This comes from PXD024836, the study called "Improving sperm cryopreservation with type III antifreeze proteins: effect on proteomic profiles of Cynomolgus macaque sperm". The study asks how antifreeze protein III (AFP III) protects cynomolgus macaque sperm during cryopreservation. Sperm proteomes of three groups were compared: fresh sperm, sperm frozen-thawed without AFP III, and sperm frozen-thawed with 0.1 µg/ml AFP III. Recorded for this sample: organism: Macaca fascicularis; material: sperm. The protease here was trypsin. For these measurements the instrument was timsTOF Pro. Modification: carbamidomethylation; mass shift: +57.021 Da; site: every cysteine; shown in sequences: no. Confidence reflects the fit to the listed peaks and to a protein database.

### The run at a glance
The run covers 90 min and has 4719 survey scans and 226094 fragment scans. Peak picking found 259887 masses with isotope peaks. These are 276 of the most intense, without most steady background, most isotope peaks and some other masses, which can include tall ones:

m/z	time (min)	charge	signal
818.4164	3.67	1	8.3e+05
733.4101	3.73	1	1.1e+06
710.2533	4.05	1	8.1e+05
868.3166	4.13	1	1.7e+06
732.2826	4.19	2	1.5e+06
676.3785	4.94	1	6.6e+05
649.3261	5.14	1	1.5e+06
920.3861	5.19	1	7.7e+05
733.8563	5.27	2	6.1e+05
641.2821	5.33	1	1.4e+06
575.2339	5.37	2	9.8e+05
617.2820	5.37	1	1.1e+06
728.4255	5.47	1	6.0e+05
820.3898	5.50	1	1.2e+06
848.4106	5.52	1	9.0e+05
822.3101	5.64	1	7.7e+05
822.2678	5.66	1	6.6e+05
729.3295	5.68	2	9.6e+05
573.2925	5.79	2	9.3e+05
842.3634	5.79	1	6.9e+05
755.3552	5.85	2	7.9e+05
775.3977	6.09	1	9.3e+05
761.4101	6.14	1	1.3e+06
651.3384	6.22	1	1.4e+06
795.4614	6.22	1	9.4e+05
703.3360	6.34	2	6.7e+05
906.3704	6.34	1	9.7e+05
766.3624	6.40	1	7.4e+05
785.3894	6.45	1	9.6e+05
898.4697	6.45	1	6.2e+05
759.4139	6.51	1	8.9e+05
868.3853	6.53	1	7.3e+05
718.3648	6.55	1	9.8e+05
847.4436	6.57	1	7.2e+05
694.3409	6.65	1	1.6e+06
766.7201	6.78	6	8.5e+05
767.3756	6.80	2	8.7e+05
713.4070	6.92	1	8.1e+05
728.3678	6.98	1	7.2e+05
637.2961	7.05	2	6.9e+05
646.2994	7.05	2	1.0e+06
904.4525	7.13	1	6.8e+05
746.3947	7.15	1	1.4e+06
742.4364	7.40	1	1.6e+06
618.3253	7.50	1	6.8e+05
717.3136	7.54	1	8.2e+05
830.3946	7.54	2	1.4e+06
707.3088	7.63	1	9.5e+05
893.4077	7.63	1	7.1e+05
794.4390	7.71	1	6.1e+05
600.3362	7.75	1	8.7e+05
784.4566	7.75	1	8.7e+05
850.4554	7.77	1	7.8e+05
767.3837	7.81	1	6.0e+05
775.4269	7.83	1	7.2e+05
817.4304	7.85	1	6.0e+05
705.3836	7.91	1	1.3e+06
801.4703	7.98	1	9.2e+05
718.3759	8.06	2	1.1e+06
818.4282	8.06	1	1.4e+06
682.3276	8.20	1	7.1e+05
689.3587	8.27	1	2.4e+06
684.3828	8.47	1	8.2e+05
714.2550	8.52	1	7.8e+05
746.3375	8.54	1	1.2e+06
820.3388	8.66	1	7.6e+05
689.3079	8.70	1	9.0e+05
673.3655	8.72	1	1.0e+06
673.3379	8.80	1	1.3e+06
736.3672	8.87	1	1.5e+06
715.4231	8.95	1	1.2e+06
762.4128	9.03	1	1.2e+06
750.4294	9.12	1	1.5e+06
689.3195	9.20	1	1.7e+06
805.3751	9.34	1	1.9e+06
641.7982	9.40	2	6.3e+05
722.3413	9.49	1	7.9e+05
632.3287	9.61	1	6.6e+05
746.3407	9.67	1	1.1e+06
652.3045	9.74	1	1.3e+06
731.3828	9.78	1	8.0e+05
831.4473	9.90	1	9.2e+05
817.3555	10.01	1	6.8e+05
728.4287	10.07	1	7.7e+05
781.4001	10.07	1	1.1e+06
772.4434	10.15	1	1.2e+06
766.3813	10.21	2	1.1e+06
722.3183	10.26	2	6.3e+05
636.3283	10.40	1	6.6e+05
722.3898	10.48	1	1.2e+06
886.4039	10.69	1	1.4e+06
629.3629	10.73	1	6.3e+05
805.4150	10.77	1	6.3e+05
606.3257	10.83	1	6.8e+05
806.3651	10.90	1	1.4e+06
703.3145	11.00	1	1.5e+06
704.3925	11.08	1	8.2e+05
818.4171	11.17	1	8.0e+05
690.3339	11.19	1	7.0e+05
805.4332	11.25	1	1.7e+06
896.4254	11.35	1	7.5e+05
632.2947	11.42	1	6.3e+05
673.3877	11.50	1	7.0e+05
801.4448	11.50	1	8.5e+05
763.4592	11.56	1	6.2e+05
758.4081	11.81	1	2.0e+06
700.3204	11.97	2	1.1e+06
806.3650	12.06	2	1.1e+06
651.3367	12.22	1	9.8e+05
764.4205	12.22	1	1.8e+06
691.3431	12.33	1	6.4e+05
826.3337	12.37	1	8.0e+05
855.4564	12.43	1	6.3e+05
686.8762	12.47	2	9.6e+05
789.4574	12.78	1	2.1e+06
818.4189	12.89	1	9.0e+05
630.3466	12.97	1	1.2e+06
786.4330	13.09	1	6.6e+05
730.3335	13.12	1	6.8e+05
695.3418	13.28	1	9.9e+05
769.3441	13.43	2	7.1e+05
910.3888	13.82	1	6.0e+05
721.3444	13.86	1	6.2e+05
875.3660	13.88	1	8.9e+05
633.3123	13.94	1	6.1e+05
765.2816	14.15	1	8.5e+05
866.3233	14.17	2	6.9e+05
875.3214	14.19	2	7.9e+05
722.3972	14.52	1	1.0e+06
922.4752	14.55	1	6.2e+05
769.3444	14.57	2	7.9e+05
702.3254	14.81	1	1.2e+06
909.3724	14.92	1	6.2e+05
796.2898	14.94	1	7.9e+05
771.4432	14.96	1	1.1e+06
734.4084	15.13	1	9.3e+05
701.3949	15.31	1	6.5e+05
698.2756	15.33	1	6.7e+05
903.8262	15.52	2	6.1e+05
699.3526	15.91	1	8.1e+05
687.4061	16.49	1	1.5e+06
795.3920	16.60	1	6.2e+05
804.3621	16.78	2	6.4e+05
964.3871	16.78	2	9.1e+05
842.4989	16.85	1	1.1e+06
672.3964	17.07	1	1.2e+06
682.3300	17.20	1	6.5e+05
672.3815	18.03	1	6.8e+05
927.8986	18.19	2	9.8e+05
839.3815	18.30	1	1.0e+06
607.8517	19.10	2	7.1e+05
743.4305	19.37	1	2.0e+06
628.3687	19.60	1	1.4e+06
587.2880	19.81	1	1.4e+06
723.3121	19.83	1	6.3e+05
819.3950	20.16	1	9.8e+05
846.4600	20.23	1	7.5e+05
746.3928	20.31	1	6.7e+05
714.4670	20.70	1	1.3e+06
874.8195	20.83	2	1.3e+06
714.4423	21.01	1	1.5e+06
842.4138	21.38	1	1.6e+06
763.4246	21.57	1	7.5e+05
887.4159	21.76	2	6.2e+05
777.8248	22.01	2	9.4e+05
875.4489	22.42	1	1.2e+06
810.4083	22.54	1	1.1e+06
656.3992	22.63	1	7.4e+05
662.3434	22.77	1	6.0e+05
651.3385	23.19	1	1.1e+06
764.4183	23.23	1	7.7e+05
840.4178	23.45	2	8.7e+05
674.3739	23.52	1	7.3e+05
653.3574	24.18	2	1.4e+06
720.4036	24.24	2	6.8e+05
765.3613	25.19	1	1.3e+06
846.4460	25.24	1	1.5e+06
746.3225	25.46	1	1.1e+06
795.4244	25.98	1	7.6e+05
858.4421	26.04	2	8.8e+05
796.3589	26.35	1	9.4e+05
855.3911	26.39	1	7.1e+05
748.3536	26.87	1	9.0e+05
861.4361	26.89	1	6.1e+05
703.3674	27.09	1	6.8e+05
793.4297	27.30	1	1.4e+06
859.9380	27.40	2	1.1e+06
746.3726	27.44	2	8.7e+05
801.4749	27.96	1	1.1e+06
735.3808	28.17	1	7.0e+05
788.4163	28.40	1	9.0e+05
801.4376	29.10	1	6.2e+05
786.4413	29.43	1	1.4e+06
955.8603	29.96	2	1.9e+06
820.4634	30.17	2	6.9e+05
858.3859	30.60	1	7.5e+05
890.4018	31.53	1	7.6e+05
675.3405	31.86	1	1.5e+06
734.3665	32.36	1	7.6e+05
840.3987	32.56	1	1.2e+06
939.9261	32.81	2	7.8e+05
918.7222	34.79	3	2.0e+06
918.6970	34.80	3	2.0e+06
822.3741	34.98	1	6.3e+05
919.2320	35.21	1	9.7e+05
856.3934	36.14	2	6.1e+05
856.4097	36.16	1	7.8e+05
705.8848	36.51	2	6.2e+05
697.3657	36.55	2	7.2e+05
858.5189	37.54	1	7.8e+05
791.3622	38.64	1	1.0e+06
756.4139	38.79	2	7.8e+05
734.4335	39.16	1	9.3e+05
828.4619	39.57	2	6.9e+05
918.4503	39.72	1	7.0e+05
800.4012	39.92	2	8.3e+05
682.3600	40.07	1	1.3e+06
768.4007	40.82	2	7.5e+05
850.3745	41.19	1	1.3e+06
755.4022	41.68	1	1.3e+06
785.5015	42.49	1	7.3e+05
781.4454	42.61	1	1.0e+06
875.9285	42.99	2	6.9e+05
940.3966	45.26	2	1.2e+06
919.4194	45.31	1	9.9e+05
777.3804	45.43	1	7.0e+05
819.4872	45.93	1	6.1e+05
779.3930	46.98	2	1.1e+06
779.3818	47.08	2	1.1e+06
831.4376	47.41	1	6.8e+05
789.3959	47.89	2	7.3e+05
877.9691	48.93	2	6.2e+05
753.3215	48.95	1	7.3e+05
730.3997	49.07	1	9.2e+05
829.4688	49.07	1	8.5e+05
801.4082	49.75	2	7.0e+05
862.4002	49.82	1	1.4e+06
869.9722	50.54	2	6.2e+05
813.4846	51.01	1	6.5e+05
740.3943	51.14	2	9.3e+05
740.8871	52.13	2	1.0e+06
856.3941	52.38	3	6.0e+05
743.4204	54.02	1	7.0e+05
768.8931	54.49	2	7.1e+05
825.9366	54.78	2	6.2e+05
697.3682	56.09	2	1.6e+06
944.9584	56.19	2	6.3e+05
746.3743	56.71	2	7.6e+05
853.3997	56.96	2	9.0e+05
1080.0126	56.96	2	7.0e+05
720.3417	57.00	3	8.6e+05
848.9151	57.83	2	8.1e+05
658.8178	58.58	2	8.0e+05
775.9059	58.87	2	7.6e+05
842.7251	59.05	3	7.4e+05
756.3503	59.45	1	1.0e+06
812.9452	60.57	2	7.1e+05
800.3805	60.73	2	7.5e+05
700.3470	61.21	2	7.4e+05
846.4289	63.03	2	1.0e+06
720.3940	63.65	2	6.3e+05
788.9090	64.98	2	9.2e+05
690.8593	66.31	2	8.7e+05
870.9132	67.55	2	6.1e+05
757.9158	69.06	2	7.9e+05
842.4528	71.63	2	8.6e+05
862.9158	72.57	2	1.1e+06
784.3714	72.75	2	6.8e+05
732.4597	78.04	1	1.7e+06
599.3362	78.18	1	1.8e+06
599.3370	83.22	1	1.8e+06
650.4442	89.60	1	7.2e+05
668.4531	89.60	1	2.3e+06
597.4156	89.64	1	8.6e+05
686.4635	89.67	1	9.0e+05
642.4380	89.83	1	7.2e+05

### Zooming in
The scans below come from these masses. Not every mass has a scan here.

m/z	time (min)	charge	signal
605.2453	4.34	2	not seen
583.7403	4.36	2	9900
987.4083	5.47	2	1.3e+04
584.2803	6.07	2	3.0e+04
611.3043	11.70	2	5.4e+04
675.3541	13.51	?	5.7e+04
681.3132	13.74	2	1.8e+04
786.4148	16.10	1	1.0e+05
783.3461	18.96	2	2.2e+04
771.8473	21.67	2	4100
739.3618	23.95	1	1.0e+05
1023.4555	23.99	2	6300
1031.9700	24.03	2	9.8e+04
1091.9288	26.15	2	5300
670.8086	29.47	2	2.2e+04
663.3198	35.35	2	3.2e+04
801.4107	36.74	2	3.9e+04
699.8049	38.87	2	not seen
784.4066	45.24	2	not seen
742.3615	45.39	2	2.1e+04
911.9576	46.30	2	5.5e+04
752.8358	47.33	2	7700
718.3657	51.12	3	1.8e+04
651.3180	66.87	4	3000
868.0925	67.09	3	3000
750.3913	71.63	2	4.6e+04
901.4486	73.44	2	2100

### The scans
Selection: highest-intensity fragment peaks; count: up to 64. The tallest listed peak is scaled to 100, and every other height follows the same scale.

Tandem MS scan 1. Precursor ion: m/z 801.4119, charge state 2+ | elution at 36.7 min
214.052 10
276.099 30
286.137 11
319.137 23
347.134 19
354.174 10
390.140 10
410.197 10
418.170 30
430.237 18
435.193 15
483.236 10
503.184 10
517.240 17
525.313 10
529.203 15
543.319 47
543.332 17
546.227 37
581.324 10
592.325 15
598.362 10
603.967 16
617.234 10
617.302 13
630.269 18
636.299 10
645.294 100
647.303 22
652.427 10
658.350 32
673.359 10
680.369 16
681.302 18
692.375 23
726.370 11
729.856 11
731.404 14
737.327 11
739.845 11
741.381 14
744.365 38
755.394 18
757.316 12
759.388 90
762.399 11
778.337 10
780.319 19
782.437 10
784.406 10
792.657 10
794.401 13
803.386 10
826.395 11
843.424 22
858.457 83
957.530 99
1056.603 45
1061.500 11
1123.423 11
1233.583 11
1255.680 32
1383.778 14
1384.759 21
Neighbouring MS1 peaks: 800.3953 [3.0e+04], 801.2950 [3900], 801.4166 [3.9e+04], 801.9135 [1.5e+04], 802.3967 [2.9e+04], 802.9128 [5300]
Marked peaks:
b7: 645.294
y9: 957.530
y7: 759.388
y8: 858.457
y5: 543.319
y10: 1056.603
b8: 744.365
b6: 546.227
y6: 658.350
y12: 1255.680
b5: 418.170
b3: 276.099
y14^2: 692.375
b9: 843.424
b4: 347.134
y4: 430.237
b8-CH4SO: 680.369
b6-NH3: 529.203
y7-H2O: 741.381
a7: 617.302
b9-NH3: 826.395
b5-CH4SO: 354.174
y5-H2O: 525.313
Plausible peptides: {"AM[Oxidation]GAAQVVVTDLSAPR": "confident, 99%"}

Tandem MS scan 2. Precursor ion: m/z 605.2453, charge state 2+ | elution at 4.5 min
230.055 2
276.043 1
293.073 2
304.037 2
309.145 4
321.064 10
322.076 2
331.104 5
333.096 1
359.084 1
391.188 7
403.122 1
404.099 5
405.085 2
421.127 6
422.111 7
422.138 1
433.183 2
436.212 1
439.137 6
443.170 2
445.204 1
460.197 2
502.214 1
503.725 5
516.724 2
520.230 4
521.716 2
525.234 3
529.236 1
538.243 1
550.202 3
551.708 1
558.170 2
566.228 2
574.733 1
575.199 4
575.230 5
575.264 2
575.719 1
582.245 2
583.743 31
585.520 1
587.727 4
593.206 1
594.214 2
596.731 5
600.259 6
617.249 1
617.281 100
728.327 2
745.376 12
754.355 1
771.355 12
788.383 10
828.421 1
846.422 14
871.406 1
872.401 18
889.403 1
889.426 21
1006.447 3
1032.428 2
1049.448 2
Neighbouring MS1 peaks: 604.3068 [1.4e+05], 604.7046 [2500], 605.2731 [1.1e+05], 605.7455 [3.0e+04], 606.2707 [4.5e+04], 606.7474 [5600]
Marked peaks:
y5: 617.281
y7: 889.426
y7-NH3: 872.401
y6-NH3: 771.355
y6: 788.383
b2: 321.064
b3: 422.111
y3: 391.188
y5-NH3: 600.259
p-NH3^2: 596.731
b3-H2O: 404.099
b4-H2O: 575.199
y4: 520.230
y5^2: 309.145
y8^2: 525.234
y8-NH3^2: 516.724
internal-CTK[Carbamyl]: 433.183
internal-PESE: 443.170
y8: 1049.448
y8-NH3: 1032.428
a2: 293.073
y4-H2O: 502.214
y7-H2O^2: 436.212
b4: 593.206
Plausible peptides: {"CCTK[Carbamyl]PESER": "probable, 90%"}

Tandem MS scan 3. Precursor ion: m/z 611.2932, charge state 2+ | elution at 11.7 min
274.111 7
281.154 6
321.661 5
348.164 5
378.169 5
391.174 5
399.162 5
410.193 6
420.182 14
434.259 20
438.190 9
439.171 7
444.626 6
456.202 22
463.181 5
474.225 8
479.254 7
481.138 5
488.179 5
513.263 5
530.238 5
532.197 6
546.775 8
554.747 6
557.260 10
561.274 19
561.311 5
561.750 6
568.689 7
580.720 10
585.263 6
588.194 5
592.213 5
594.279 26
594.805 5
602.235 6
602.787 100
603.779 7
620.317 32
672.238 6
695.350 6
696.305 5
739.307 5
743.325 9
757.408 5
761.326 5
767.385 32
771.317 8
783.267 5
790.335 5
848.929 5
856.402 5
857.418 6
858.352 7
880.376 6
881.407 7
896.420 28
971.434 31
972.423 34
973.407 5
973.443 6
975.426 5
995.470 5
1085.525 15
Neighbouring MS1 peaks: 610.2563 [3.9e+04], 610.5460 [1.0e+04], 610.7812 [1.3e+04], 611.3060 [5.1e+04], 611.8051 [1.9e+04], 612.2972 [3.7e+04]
Marked peaks:
p-NH3^2: 602.787
b9-H2O: 972.423
y9: 971.434
y7: 743.325
b4: 479.254
y8: 856.402
b3-H2O: 348.164
Plausible peptides: {"HIDLVEGD[Dehydrated]EGR": "unlikely, 10%", "HIDLVE[Dehydrated]GDEGR": "unlikely, 10%", "HIDLVEGDE[Dehydrated]GR": "unlikely, 10%", "something else": "likely, 70%"}
Same sequence; the site is what is uncertain.

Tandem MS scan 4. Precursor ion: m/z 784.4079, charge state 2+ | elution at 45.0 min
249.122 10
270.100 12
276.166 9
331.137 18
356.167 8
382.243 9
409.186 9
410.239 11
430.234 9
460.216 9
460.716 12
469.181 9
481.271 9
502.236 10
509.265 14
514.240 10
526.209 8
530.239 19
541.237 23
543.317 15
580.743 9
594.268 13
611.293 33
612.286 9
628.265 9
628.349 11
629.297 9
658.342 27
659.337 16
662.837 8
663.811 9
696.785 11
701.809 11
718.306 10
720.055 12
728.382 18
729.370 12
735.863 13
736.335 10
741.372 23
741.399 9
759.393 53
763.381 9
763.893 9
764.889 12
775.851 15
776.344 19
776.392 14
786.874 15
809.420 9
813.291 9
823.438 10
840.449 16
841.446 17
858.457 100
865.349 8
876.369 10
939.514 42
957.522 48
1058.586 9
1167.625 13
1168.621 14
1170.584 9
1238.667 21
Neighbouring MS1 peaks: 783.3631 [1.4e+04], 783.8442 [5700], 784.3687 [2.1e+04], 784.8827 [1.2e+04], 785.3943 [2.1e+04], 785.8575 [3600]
Marked peaks: -
Plausible peptides: no confident match

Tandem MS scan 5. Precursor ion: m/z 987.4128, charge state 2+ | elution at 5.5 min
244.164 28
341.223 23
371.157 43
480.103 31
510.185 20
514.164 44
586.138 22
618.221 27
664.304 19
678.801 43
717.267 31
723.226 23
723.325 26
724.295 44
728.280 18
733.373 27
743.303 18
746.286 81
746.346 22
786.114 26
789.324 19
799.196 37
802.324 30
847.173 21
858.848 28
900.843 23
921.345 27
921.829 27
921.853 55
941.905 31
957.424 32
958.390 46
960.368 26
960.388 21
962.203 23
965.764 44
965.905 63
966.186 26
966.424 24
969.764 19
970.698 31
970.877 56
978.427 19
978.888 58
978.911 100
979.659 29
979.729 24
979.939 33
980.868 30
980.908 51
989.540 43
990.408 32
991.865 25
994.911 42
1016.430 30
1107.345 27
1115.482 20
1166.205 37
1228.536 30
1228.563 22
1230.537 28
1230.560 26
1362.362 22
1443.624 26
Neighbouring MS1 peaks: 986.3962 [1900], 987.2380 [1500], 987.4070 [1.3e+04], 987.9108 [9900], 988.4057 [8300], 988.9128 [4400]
Marked peaks:
p-NH3^2: 978.911
b6: 746.286
b4-NH3: 514.164
y11^2: 678.801
b3: 371.157
y13^2: 802.324
y2: 244.164
b5: 618.221
y12: 1443.624
y3: 341.223
y10: 1228.563
y8: 960.388
y6: 789.324
p-H2O^2: 978.427
b6-H2O: 728.280
Plausible peptides: {"QNQCSQPK[Carbamyl]GNQCCPPK": "possible, 40%", "something else": "possible, 60%"}

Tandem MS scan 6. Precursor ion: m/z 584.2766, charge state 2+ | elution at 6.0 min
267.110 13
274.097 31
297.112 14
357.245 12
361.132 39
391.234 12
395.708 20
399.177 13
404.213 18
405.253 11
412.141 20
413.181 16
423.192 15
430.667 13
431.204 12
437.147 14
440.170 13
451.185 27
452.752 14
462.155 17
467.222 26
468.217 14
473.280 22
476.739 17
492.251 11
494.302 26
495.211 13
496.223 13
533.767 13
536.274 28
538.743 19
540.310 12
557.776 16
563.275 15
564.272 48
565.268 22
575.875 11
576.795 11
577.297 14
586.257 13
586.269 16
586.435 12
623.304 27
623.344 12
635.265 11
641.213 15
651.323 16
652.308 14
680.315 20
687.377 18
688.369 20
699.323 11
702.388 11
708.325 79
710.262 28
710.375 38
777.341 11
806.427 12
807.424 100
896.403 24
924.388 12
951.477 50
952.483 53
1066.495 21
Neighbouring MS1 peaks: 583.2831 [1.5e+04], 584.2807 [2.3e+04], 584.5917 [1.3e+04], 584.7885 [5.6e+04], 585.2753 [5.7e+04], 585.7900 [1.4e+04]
Marked peaks:
y7: 807.424
y9+i: 952.483
y9: 951.477
internal-PSEHL: 564.272
b4: 361.132
y6: 710.375
b3: 274.097
internal-PSEH: 451.185
internal-SEHL: 467.222
y4: 494.302
a9: 896.403
y10: 1066.495
y7-NH3^2: 395.708
y7^2: 404.213
b5-H2O: 440.170
y3: 357.245
y5: 623.344
b9: 924.388
Plausible peptides: {"TN[Deamidated]GSPSEHLPK": "confident, 99%"}

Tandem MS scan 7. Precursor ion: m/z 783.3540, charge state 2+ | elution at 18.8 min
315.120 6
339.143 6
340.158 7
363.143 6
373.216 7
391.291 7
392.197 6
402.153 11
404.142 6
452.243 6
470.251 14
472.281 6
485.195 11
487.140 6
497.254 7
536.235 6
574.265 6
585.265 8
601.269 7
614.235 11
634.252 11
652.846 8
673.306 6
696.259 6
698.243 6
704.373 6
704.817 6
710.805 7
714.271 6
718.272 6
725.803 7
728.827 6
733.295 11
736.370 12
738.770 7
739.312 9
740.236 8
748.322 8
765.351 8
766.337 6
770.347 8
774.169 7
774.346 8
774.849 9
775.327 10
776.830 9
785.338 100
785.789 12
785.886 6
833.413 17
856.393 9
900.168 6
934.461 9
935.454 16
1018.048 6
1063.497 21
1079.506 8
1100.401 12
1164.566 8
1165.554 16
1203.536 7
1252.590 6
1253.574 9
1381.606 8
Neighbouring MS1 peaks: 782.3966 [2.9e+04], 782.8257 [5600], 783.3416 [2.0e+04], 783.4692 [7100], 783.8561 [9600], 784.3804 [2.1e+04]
Marked peaks:
y9: 1063.497
y7: 833.413
b6-H2O: 614.235
b7: 733.295
b4: 402.153
b5-H2O: 485.195
y8: 934.461
p-NH3^2: 774.849
y10: 1164.566
p-H2O^2: 774.346
y10-NH3^2: 574.265
b3: 315.120
y6: 704.373
Plausible peptides: {"NAESTETESDLELK": "probable, 90%"}

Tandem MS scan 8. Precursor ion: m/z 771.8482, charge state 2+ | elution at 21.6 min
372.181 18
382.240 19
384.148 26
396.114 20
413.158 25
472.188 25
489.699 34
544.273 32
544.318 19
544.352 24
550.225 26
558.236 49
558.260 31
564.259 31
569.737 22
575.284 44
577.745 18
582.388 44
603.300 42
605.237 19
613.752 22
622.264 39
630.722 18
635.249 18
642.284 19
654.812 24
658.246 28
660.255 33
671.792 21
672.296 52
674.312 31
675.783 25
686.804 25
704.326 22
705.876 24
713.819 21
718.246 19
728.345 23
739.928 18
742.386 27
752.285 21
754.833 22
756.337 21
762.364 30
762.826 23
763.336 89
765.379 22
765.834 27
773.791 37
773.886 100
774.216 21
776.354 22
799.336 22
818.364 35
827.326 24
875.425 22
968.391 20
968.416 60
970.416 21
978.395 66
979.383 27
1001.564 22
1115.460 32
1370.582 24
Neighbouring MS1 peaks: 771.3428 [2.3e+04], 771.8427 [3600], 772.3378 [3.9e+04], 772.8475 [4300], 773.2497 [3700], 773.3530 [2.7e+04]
Marked peaks:
p-NH3^2: 763.336
y7: 978.395
b8: 968.416
y8^2: 558.236
y4: 575.284
y9^2: 622.264
y6: 818.364
y7^2: 489.699
y8: 1115.460
y4-NH3: 558.260
y11^2: 728.345
y5: 704.326
y9-NH3^2: 613.752
y10^2: 671.792
b9^2: 577.745
y3-NH3: 372.181
Plausible peptides: {"SLVQHCNEWQNK": "confident, 99%"}

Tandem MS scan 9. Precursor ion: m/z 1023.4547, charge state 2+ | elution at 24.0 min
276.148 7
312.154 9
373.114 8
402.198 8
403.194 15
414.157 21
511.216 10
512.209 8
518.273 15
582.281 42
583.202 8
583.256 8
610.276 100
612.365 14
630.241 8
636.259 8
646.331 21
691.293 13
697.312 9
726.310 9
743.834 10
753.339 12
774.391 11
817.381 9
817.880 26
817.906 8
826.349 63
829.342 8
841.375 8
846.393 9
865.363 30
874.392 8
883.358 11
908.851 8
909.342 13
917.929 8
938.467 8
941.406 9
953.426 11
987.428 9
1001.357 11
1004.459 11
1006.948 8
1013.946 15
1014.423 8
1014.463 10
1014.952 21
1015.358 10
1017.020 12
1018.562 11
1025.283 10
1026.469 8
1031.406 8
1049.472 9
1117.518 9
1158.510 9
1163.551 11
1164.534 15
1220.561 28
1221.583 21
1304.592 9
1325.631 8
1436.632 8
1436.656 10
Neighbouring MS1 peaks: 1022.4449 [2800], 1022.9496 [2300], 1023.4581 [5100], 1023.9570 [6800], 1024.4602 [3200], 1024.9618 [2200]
Marked peaks:
b7: 610.276
b9: 826.349
y9^2: 582.281
b10-H2O: 865.363
y10: 1220.561
b5: 414.157
y5: 646.331
p-NH3^2: 1014.952
y4: 518.273
y6: 774.391
y9: 1163.551
b10: 883.358
y12: 1436.656
b6: 511.216
p-H2O^2: 1014.463
y8-NH3: 1049.472
internal-PVD: 312.154
y11-NH3: 1304.592
y2: 276.148
Plausible peptides: {"[Gln->pyro-Glu]-QTSGGPVDTGPEYQQELEK": "probable, 90%"}

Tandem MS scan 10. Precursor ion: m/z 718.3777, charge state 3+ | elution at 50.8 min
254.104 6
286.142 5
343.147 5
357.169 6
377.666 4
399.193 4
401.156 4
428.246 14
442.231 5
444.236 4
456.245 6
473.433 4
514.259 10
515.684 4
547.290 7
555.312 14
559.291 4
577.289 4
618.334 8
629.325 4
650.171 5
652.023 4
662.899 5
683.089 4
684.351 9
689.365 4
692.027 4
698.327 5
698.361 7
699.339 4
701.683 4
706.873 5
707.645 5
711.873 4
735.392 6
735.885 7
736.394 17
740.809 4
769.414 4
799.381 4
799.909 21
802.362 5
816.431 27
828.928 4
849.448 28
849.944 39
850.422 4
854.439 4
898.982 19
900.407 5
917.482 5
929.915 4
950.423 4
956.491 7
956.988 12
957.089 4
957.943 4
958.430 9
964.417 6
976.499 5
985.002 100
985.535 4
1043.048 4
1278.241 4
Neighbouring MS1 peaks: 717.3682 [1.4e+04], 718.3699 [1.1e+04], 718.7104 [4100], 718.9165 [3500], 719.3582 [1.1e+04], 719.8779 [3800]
Marked peaks:
y19^2: 985.002
y16^2+i: 849.944
y16^2: 849.448
y8: 816.431
y15^2: 799.909
y17^2: 898.982
b6: 555.312
a5: 428.246
y18^2+i: 956.988
b7: 684.351
y6: 618.334
y13-NH3^2: 698.361
y5: 547.290
y18^2: 956.491
b4: 357.169
y14^2: 735.392
b5: 456.245
y19-NH3^2: 976.499
y9: 917.482
y13^2: 706.873
Plausible peptides: {"AIGDVVEGRPELTPTAIMAGR": "probable, 90%"}

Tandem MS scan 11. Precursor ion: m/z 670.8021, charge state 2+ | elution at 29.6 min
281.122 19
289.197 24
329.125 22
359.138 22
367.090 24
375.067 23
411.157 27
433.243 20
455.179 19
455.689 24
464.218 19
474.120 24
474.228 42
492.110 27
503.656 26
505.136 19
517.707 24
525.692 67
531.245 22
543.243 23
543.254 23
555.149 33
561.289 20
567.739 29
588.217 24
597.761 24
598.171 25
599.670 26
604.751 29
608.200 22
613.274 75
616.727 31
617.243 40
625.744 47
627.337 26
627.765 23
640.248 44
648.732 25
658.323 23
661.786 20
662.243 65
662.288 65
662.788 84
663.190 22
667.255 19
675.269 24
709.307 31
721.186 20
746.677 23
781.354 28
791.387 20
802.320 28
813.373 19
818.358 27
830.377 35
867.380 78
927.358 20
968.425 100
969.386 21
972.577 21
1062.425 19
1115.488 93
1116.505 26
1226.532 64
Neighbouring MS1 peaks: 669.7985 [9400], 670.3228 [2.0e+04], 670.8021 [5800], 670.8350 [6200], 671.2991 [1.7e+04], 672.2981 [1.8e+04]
Marked peaks:
y9: 968.425
y10: 1115.488
p-NH3^2+i: 662.788
y8: 867.380
y11-H2O^2: 613.274
p-NH3^2: 662.288
b4: 474.228
y6: 709.307
b8: 818.358
b5-H2O: 543.254
Plausible peptides: {"PQFTSAGENFDK": "likely, 80%", "something else": "unlikely, 20%"}

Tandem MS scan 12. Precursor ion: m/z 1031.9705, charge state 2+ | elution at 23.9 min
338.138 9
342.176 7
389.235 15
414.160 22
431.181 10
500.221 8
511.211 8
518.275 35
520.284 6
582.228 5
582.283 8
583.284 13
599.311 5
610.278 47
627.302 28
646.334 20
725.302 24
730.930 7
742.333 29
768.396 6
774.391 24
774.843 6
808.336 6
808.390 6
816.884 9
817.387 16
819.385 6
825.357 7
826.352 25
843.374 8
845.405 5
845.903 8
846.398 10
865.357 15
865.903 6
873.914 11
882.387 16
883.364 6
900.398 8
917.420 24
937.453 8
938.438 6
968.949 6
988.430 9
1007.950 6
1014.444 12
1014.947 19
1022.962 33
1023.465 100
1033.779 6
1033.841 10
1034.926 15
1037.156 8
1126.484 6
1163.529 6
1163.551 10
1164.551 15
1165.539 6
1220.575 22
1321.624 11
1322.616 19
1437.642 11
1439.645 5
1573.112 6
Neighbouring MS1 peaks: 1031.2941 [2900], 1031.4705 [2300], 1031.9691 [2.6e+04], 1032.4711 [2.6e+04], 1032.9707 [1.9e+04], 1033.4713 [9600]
Compared with scan 9, this peptide measures about 17.03 Da heavier. The peaks in common include that scan's y4, y5, y6, y9, y9^2 and y10. Moved by the same mass: scan 9's b5 to 431.181, b7 to 627.302, b9 to 843.374, b10 to 900.398.
Marked peaks:
p-NH3^2: 1023.465
b7-NH3: 610.278
y4: 518.275
p-H2O^2: 1022.962
b8: 742.333
b7: 627.302
b9-NH3: 826.352
y6: 774.391
y17^2: 917.420
b8-NH3: 725.302
y10: 1220.575
b5-NH3: 414.160
y5: 646.334
y14^2+i: 817.387
b10-H2O: 882.387
y3: 389.235
y16^2: 873.914
y11: 1321.624
y9: 1163.551
y15^2+2i: 846.398
b5: 431.181
y14^2: 816.884
y15^2+i: 845.903
y7: 937.453
b9: 843.374
b10: 900.398
y9^2: 582.283
b6-NH3: 511.211
b9-H2O: 825.357
b12: 1126.484
b10-NH3: 883.364
y15^2: 845.405
a7: 599.311
Plausible peptides: {"QTSGGPVDTGPEYQQELEK": "confident, 99%"}

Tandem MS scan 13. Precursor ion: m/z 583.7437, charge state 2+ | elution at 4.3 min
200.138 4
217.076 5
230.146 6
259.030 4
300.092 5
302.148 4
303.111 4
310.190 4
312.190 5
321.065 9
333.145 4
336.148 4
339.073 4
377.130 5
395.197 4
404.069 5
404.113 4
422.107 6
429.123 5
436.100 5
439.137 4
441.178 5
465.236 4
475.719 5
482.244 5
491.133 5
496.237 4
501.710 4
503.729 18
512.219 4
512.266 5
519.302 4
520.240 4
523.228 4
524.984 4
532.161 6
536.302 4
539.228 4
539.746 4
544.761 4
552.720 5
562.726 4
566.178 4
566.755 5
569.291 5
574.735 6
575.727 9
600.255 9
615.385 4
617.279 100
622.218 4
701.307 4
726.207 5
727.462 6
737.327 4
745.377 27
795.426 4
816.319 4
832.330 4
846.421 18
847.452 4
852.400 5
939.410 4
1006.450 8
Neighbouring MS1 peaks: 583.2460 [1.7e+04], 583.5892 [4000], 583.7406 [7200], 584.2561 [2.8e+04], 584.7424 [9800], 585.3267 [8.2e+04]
Compared with scan 2, the neutral mass is about 43.00 Da lighter. The peaks in common include scan 2's b2, b3 and y5. Moved by the same mass, divided by the ion's charge: that scan's y6 to 745.377, y7 to 846.421, y8 to 1006.450, y8^2 to 503.729.
Marked peaks:
y5: 617.279
y6: 745.377
y7: 846.421
y8^2: 503.729
y5-NH3: 600.255
b2: 321.065
y8: 1006.450
b3: 422.107
p-H2O^2: 574.735
internal-TK: 230.146
Plausible peptides: {"CCTKPESER": "confident, 99%"}

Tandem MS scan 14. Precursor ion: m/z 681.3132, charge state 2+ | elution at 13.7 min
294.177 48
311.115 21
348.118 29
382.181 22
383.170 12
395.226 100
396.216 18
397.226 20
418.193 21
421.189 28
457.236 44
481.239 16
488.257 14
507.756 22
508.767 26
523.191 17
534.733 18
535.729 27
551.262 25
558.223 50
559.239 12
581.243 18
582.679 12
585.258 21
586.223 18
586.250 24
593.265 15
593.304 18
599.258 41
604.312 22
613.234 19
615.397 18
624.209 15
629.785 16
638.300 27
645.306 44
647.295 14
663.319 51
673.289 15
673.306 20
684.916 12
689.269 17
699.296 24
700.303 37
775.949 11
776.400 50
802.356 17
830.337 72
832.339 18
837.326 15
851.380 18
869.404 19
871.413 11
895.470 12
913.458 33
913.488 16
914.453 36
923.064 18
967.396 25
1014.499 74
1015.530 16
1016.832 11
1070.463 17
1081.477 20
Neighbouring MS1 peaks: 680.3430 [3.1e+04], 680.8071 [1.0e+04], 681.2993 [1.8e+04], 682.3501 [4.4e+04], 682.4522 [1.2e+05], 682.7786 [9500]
Marked peaks:
y3: 395.226
y8: 1014.499
b7: 830.337
y5: 663.319
y6: 776.400
a5: 558.223
y2: 294.177
y5-H2O: 645.306
y7^2: 457.236
b10-H2O^2: 599.258
y7: 913.458
b3: 348.118
b8: 967.396
b6: 699.296
y8^2: 507.756
b9^2: 534.733
b5: 586.223
Plausible peptides: {"SMETHIMHTFK": "confident, 99%"}

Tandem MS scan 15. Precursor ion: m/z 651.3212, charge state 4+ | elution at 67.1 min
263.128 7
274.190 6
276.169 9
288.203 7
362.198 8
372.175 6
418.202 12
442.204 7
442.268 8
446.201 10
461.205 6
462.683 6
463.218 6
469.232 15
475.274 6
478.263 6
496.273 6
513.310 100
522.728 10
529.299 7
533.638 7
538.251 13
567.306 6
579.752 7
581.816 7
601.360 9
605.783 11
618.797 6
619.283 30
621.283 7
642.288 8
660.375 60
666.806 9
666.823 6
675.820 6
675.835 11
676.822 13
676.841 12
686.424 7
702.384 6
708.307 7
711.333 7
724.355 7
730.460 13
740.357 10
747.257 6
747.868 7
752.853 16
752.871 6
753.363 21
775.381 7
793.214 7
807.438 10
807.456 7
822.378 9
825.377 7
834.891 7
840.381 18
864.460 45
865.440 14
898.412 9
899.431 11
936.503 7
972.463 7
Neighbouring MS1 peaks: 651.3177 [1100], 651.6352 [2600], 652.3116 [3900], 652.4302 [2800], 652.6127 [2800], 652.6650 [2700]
Marked peaks:
y4: 513.310
y5: 660.375
y7: 864.460
b10^2: 619.283
b7: 840.381
b8^2: 469.232
internal-PGYAG: 446.201
b7-H2O: 822.378
b16^2: 898.412
b6: 711.333
y6: 807.456
b12^2: 724.355
b14-H2O^2: 825.377
y2: 288.203
b11-H2O^2: 666.823
b11^2: 675.820
b13^2: 752.871
Plausible peptides: {"HDLFTPEPHYIPGYAGFFPQLR": "confident, 99%"}

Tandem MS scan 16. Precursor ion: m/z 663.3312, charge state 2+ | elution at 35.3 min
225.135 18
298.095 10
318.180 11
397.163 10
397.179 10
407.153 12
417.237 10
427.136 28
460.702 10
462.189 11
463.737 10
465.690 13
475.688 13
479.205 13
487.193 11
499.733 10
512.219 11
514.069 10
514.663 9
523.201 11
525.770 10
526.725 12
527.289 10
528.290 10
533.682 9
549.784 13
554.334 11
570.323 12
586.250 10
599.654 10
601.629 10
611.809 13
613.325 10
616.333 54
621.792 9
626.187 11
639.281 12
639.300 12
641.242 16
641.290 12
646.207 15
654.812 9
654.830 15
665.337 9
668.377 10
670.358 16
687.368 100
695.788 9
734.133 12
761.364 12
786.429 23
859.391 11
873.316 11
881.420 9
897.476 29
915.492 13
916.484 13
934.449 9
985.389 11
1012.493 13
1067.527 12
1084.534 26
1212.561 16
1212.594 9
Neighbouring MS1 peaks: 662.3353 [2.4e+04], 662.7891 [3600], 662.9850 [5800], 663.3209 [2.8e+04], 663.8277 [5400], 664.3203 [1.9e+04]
Marked peaks:
y6: 687.368
y5: 616.333
y8-H2O: 897.476
y7: 786.429
y6-NH3: 670.358
p-NH3^2: 654.830
y8: 915.492
y9: 1012.493
b6: 639.300
y3: 417.237
y4-H2O: 527.289
y11: 1212.594
Plausible peptides: {"LEAD[Dehydrated]EVAAQLER": "possible, 50%", "LEADE[Dehydrated]VAAQLER": "possible, 40%"}
Same sequence; the site is what is uncertain.

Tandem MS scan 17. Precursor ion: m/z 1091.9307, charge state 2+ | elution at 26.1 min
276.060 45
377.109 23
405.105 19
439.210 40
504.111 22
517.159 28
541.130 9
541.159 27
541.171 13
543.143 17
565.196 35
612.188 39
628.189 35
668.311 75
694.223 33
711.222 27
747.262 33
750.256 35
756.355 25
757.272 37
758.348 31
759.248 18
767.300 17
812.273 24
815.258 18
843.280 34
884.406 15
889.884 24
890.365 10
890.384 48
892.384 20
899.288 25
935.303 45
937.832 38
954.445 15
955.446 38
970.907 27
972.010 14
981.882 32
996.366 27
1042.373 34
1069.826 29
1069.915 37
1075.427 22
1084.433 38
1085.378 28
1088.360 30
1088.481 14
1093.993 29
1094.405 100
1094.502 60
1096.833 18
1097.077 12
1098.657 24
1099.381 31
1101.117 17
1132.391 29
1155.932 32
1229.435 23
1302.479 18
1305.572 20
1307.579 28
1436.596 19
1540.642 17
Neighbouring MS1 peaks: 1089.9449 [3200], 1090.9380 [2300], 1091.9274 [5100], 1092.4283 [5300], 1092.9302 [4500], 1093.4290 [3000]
Marked peaks:
y5: 668.311
y16^2+i: 890.384
b9: 935.303
y3: 439.210
b6-H2O: 628.189
b7: 747.262
y16^2: 889.884
a3: 377.109
b11: 1229.435
y11: 1305.572
y12: 1436.596
b3: 405.105
y8: 954.445
b5-H2O: 541.171
Plausible peptides: {"EDCPGSTMGYMAQSTQYEK": "likely, 70%", "something else": "unlikely, 30%"}

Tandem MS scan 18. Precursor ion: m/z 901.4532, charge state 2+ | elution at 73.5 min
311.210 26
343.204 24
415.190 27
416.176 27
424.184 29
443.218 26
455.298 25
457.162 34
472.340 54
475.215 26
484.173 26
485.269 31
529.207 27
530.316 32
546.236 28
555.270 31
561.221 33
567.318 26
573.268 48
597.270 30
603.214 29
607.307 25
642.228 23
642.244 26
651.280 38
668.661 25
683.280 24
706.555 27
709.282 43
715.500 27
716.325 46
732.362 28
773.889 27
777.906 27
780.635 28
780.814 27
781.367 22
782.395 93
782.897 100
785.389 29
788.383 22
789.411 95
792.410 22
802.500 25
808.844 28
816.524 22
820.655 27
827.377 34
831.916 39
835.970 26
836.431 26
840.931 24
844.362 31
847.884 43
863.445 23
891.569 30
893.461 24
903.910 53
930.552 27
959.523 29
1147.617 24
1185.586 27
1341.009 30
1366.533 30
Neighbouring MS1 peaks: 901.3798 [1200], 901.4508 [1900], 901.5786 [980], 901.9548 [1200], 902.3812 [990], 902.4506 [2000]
Marked peaks:
y4: 472.340
b5: 546.236
b5-NH3: 529.207
y8: 930.552
y13-NH3^2: 777.906
Plausible peptides: {"MVNSNYYVMDLVLIK": "possible, 40%", "something else": "possible, 60%"}

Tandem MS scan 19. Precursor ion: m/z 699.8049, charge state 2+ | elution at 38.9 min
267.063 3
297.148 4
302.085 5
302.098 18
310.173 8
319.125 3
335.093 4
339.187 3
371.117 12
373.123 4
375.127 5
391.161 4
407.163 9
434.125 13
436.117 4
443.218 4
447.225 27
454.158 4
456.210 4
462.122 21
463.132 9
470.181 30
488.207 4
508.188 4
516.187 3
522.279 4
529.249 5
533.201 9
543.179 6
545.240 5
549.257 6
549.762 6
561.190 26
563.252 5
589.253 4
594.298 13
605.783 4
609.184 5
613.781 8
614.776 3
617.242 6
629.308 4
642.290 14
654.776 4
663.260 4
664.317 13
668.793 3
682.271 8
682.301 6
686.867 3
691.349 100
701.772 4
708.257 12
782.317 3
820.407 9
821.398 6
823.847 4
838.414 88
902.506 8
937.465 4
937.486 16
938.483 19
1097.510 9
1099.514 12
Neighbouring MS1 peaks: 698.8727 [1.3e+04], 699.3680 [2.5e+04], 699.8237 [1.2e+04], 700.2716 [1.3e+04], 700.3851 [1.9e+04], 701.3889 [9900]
Marked peaks:
y5: 691.349
y6: 838.414
y3: 447.225
b5: 561.190
b4: 462.122
y7+i: 938.483
b3: 302.098
y7: 937.486
y10^2: 642.290
y4: 594.298
b6: 708.257
y8: 1097.510
y2: 310.173
y9^2: 613.781
y6-NH3: 821.398
y8^2+i: 549.762
y8^2: 549.257
b5-H2O: 543.179
internal-FPFH: 529.249
internal-PFHY: 545.240
Plausible peptides: {"DGECVFPFHYK": "confident, 99%"}

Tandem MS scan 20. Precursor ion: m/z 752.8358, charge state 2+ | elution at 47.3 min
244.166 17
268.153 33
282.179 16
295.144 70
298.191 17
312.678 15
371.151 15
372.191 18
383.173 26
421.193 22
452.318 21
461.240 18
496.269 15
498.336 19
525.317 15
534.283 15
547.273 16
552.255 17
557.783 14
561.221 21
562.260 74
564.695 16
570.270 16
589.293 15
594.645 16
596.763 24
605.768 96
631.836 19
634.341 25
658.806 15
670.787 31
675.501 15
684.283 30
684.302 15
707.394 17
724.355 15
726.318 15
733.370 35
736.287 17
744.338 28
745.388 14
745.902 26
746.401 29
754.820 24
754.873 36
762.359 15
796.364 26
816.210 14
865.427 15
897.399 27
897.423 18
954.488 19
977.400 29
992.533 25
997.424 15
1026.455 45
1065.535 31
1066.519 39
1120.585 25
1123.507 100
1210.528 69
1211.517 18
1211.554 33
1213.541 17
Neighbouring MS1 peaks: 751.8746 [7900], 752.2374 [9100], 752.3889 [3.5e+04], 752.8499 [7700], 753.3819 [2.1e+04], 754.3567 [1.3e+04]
Marked peaks:
y9: 1123.507
y10^2: 605.768
y9^2: 562.260
b2: 295.144
y10: 1210.528
y8: 1026.455
y11-NH3^2: 670.787
p-NH3^2: 744.338
y6: 796.364
y10-H2O^2: 596.763
y7: 897.423
internal-PETLE: 570.270
Plausible peptides: {"FFSPETLEEDYK": "probable, 90%"}

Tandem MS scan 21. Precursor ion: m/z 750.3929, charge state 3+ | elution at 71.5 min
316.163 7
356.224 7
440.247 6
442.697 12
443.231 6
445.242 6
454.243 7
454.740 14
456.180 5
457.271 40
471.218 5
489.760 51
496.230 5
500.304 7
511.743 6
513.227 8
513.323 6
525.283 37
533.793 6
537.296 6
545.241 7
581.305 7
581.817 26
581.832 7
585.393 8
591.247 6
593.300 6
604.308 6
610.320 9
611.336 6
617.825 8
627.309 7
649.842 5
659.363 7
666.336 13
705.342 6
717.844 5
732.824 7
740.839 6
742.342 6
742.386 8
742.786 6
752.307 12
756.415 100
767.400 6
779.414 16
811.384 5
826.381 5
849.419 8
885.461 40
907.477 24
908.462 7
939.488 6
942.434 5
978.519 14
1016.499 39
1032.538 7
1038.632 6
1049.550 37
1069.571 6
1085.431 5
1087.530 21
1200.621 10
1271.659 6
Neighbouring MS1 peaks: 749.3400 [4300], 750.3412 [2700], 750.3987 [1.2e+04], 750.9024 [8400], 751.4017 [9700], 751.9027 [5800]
Marked peaks:
y8: 756.415
y5: 457.271
y9: 885.461
y10: 1016.499
b11: 1049.550
b9: 907.477
y11: 1087.530
b8: 779.414
b10: 978.519
b7: 666.336
y12: 1200.621
y7: 659.363
internal-LAM: 316.163
y9^2: 443.231
y13: 1271.659
b6: 537.296
internal-PLSAEL: 611.336
y5-NH3: 440.247
Plausible peptides: {"PAPLSAELQAALAMEPTTPGGVK": "confident, 99%"}

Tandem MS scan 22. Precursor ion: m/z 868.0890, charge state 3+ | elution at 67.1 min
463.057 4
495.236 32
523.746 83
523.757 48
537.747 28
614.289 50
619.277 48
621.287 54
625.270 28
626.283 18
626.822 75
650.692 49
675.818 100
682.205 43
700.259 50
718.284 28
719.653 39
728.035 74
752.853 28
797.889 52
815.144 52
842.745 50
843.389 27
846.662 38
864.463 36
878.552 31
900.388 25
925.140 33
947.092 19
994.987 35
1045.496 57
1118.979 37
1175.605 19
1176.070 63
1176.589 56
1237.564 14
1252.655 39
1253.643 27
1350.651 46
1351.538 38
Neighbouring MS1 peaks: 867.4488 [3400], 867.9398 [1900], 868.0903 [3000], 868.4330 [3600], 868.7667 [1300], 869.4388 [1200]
Same neutral mass as scan 15, at another charge and at about the same time. Recurring here: that scan's b10^2, b11^2, b13^2 and y7.
Marked peaks:
b11^2: 675.818
y11^2: 626.822
b18^2: 1045.496
b5: 614.289
b10^2: 619.277
b11: 1350.651
y11: 1252.655
y7: 864.463
y17^2: 994.987
b4-H2O: 495.236
b9^2: 537.747
b13^2: 752.853
y20^2: 1175.605
b10: 1237.564
Plausible peptides: {"HDLFTPEPHYIPGYAGFFPQLR": "probable, 90%"}

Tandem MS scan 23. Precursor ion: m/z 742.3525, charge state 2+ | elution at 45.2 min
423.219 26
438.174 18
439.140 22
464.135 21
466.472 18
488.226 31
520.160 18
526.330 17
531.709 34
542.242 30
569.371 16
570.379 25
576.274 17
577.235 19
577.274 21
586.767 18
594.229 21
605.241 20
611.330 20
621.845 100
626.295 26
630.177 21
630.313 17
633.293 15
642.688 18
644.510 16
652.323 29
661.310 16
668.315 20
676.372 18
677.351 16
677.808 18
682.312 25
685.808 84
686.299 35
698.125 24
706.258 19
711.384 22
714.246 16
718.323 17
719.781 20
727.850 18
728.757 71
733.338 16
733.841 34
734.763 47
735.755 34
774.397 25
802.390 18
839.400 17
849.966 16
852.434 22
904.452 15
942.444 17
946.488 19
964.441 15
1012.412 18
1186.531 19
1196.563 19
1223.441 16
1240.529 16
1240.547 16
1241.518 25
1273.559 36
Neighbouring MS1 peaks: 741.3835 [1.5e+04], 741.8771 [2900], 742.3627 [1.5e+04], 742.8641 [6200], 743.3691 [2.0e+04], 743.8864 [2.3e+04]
Marked peaks:
y12^2: 685.808
y11: 1273.559
p-NH3^2: 733.841
y4: 488.226
b5: 542.242
a7: 774.397
y6: 682.312
b7: 802.390
y10^2: 586.767
p-H2O^2: 733.338
b11: 1240.547
Plausible peptides: {"LPTDDFLGHEDPK": "confident, 98%"}

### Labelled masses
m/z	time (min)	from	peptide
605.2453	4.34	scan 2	CCTK[Carbamyl]PESER
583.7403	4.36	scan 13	CCTKPESER
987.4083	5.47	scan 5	QNQCSQPK[Carbamyl]GNQCCPPK (only a guess)
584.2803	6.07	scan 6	TN[Deamidated]GSPSEHLPK
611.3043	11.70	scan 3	HIDLVEGD[Dehydrated]EGR (only a guess)
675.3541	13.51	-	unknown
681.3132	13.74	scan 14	SMETHIMHTFK
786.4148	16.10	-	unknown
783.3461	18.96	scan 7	NAESTETESDLELK
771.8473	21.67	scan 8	SLVQHCNEWQNK
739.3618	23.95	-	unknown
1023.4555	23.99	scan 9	[Gln->pyro-Glu]-QTSGGPVDTGPEYQQELEK
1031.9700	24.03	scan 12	QTSGGPVDTGPEYQQELEK
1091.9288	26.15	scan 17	EDCPGSTMGYMAQSTQYEK (uncertain)
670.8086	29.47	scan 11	PQFTSAGENFDK (uncertain)
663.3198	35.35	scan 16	LEAD[Dehydrated]EVAAQLER (site uncertain)
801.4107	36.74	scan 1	AM[Oxidation]GAAQVVVTDLSAPR
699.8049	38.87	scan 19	DGECVFPFHYK
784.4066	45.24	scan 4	unknown
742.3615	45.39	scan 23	LPTDDFLGHEDPK
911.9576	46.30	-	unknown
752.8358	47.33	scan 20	FFSPETLEEDYK
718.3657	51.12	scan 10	AIGDVVEGRPELTPTAIMAGR
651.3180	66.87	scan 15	HDLFTPEPHYIPGYAGFFPQLR
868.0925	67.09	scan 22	HDLFTPEPHYIPGYAGFFPQLR
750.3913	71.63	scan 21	PAPLSAELQAALAMEPTTPGGVK
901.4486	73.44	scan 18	MVNSNYYVMDLVLIK (only a guess)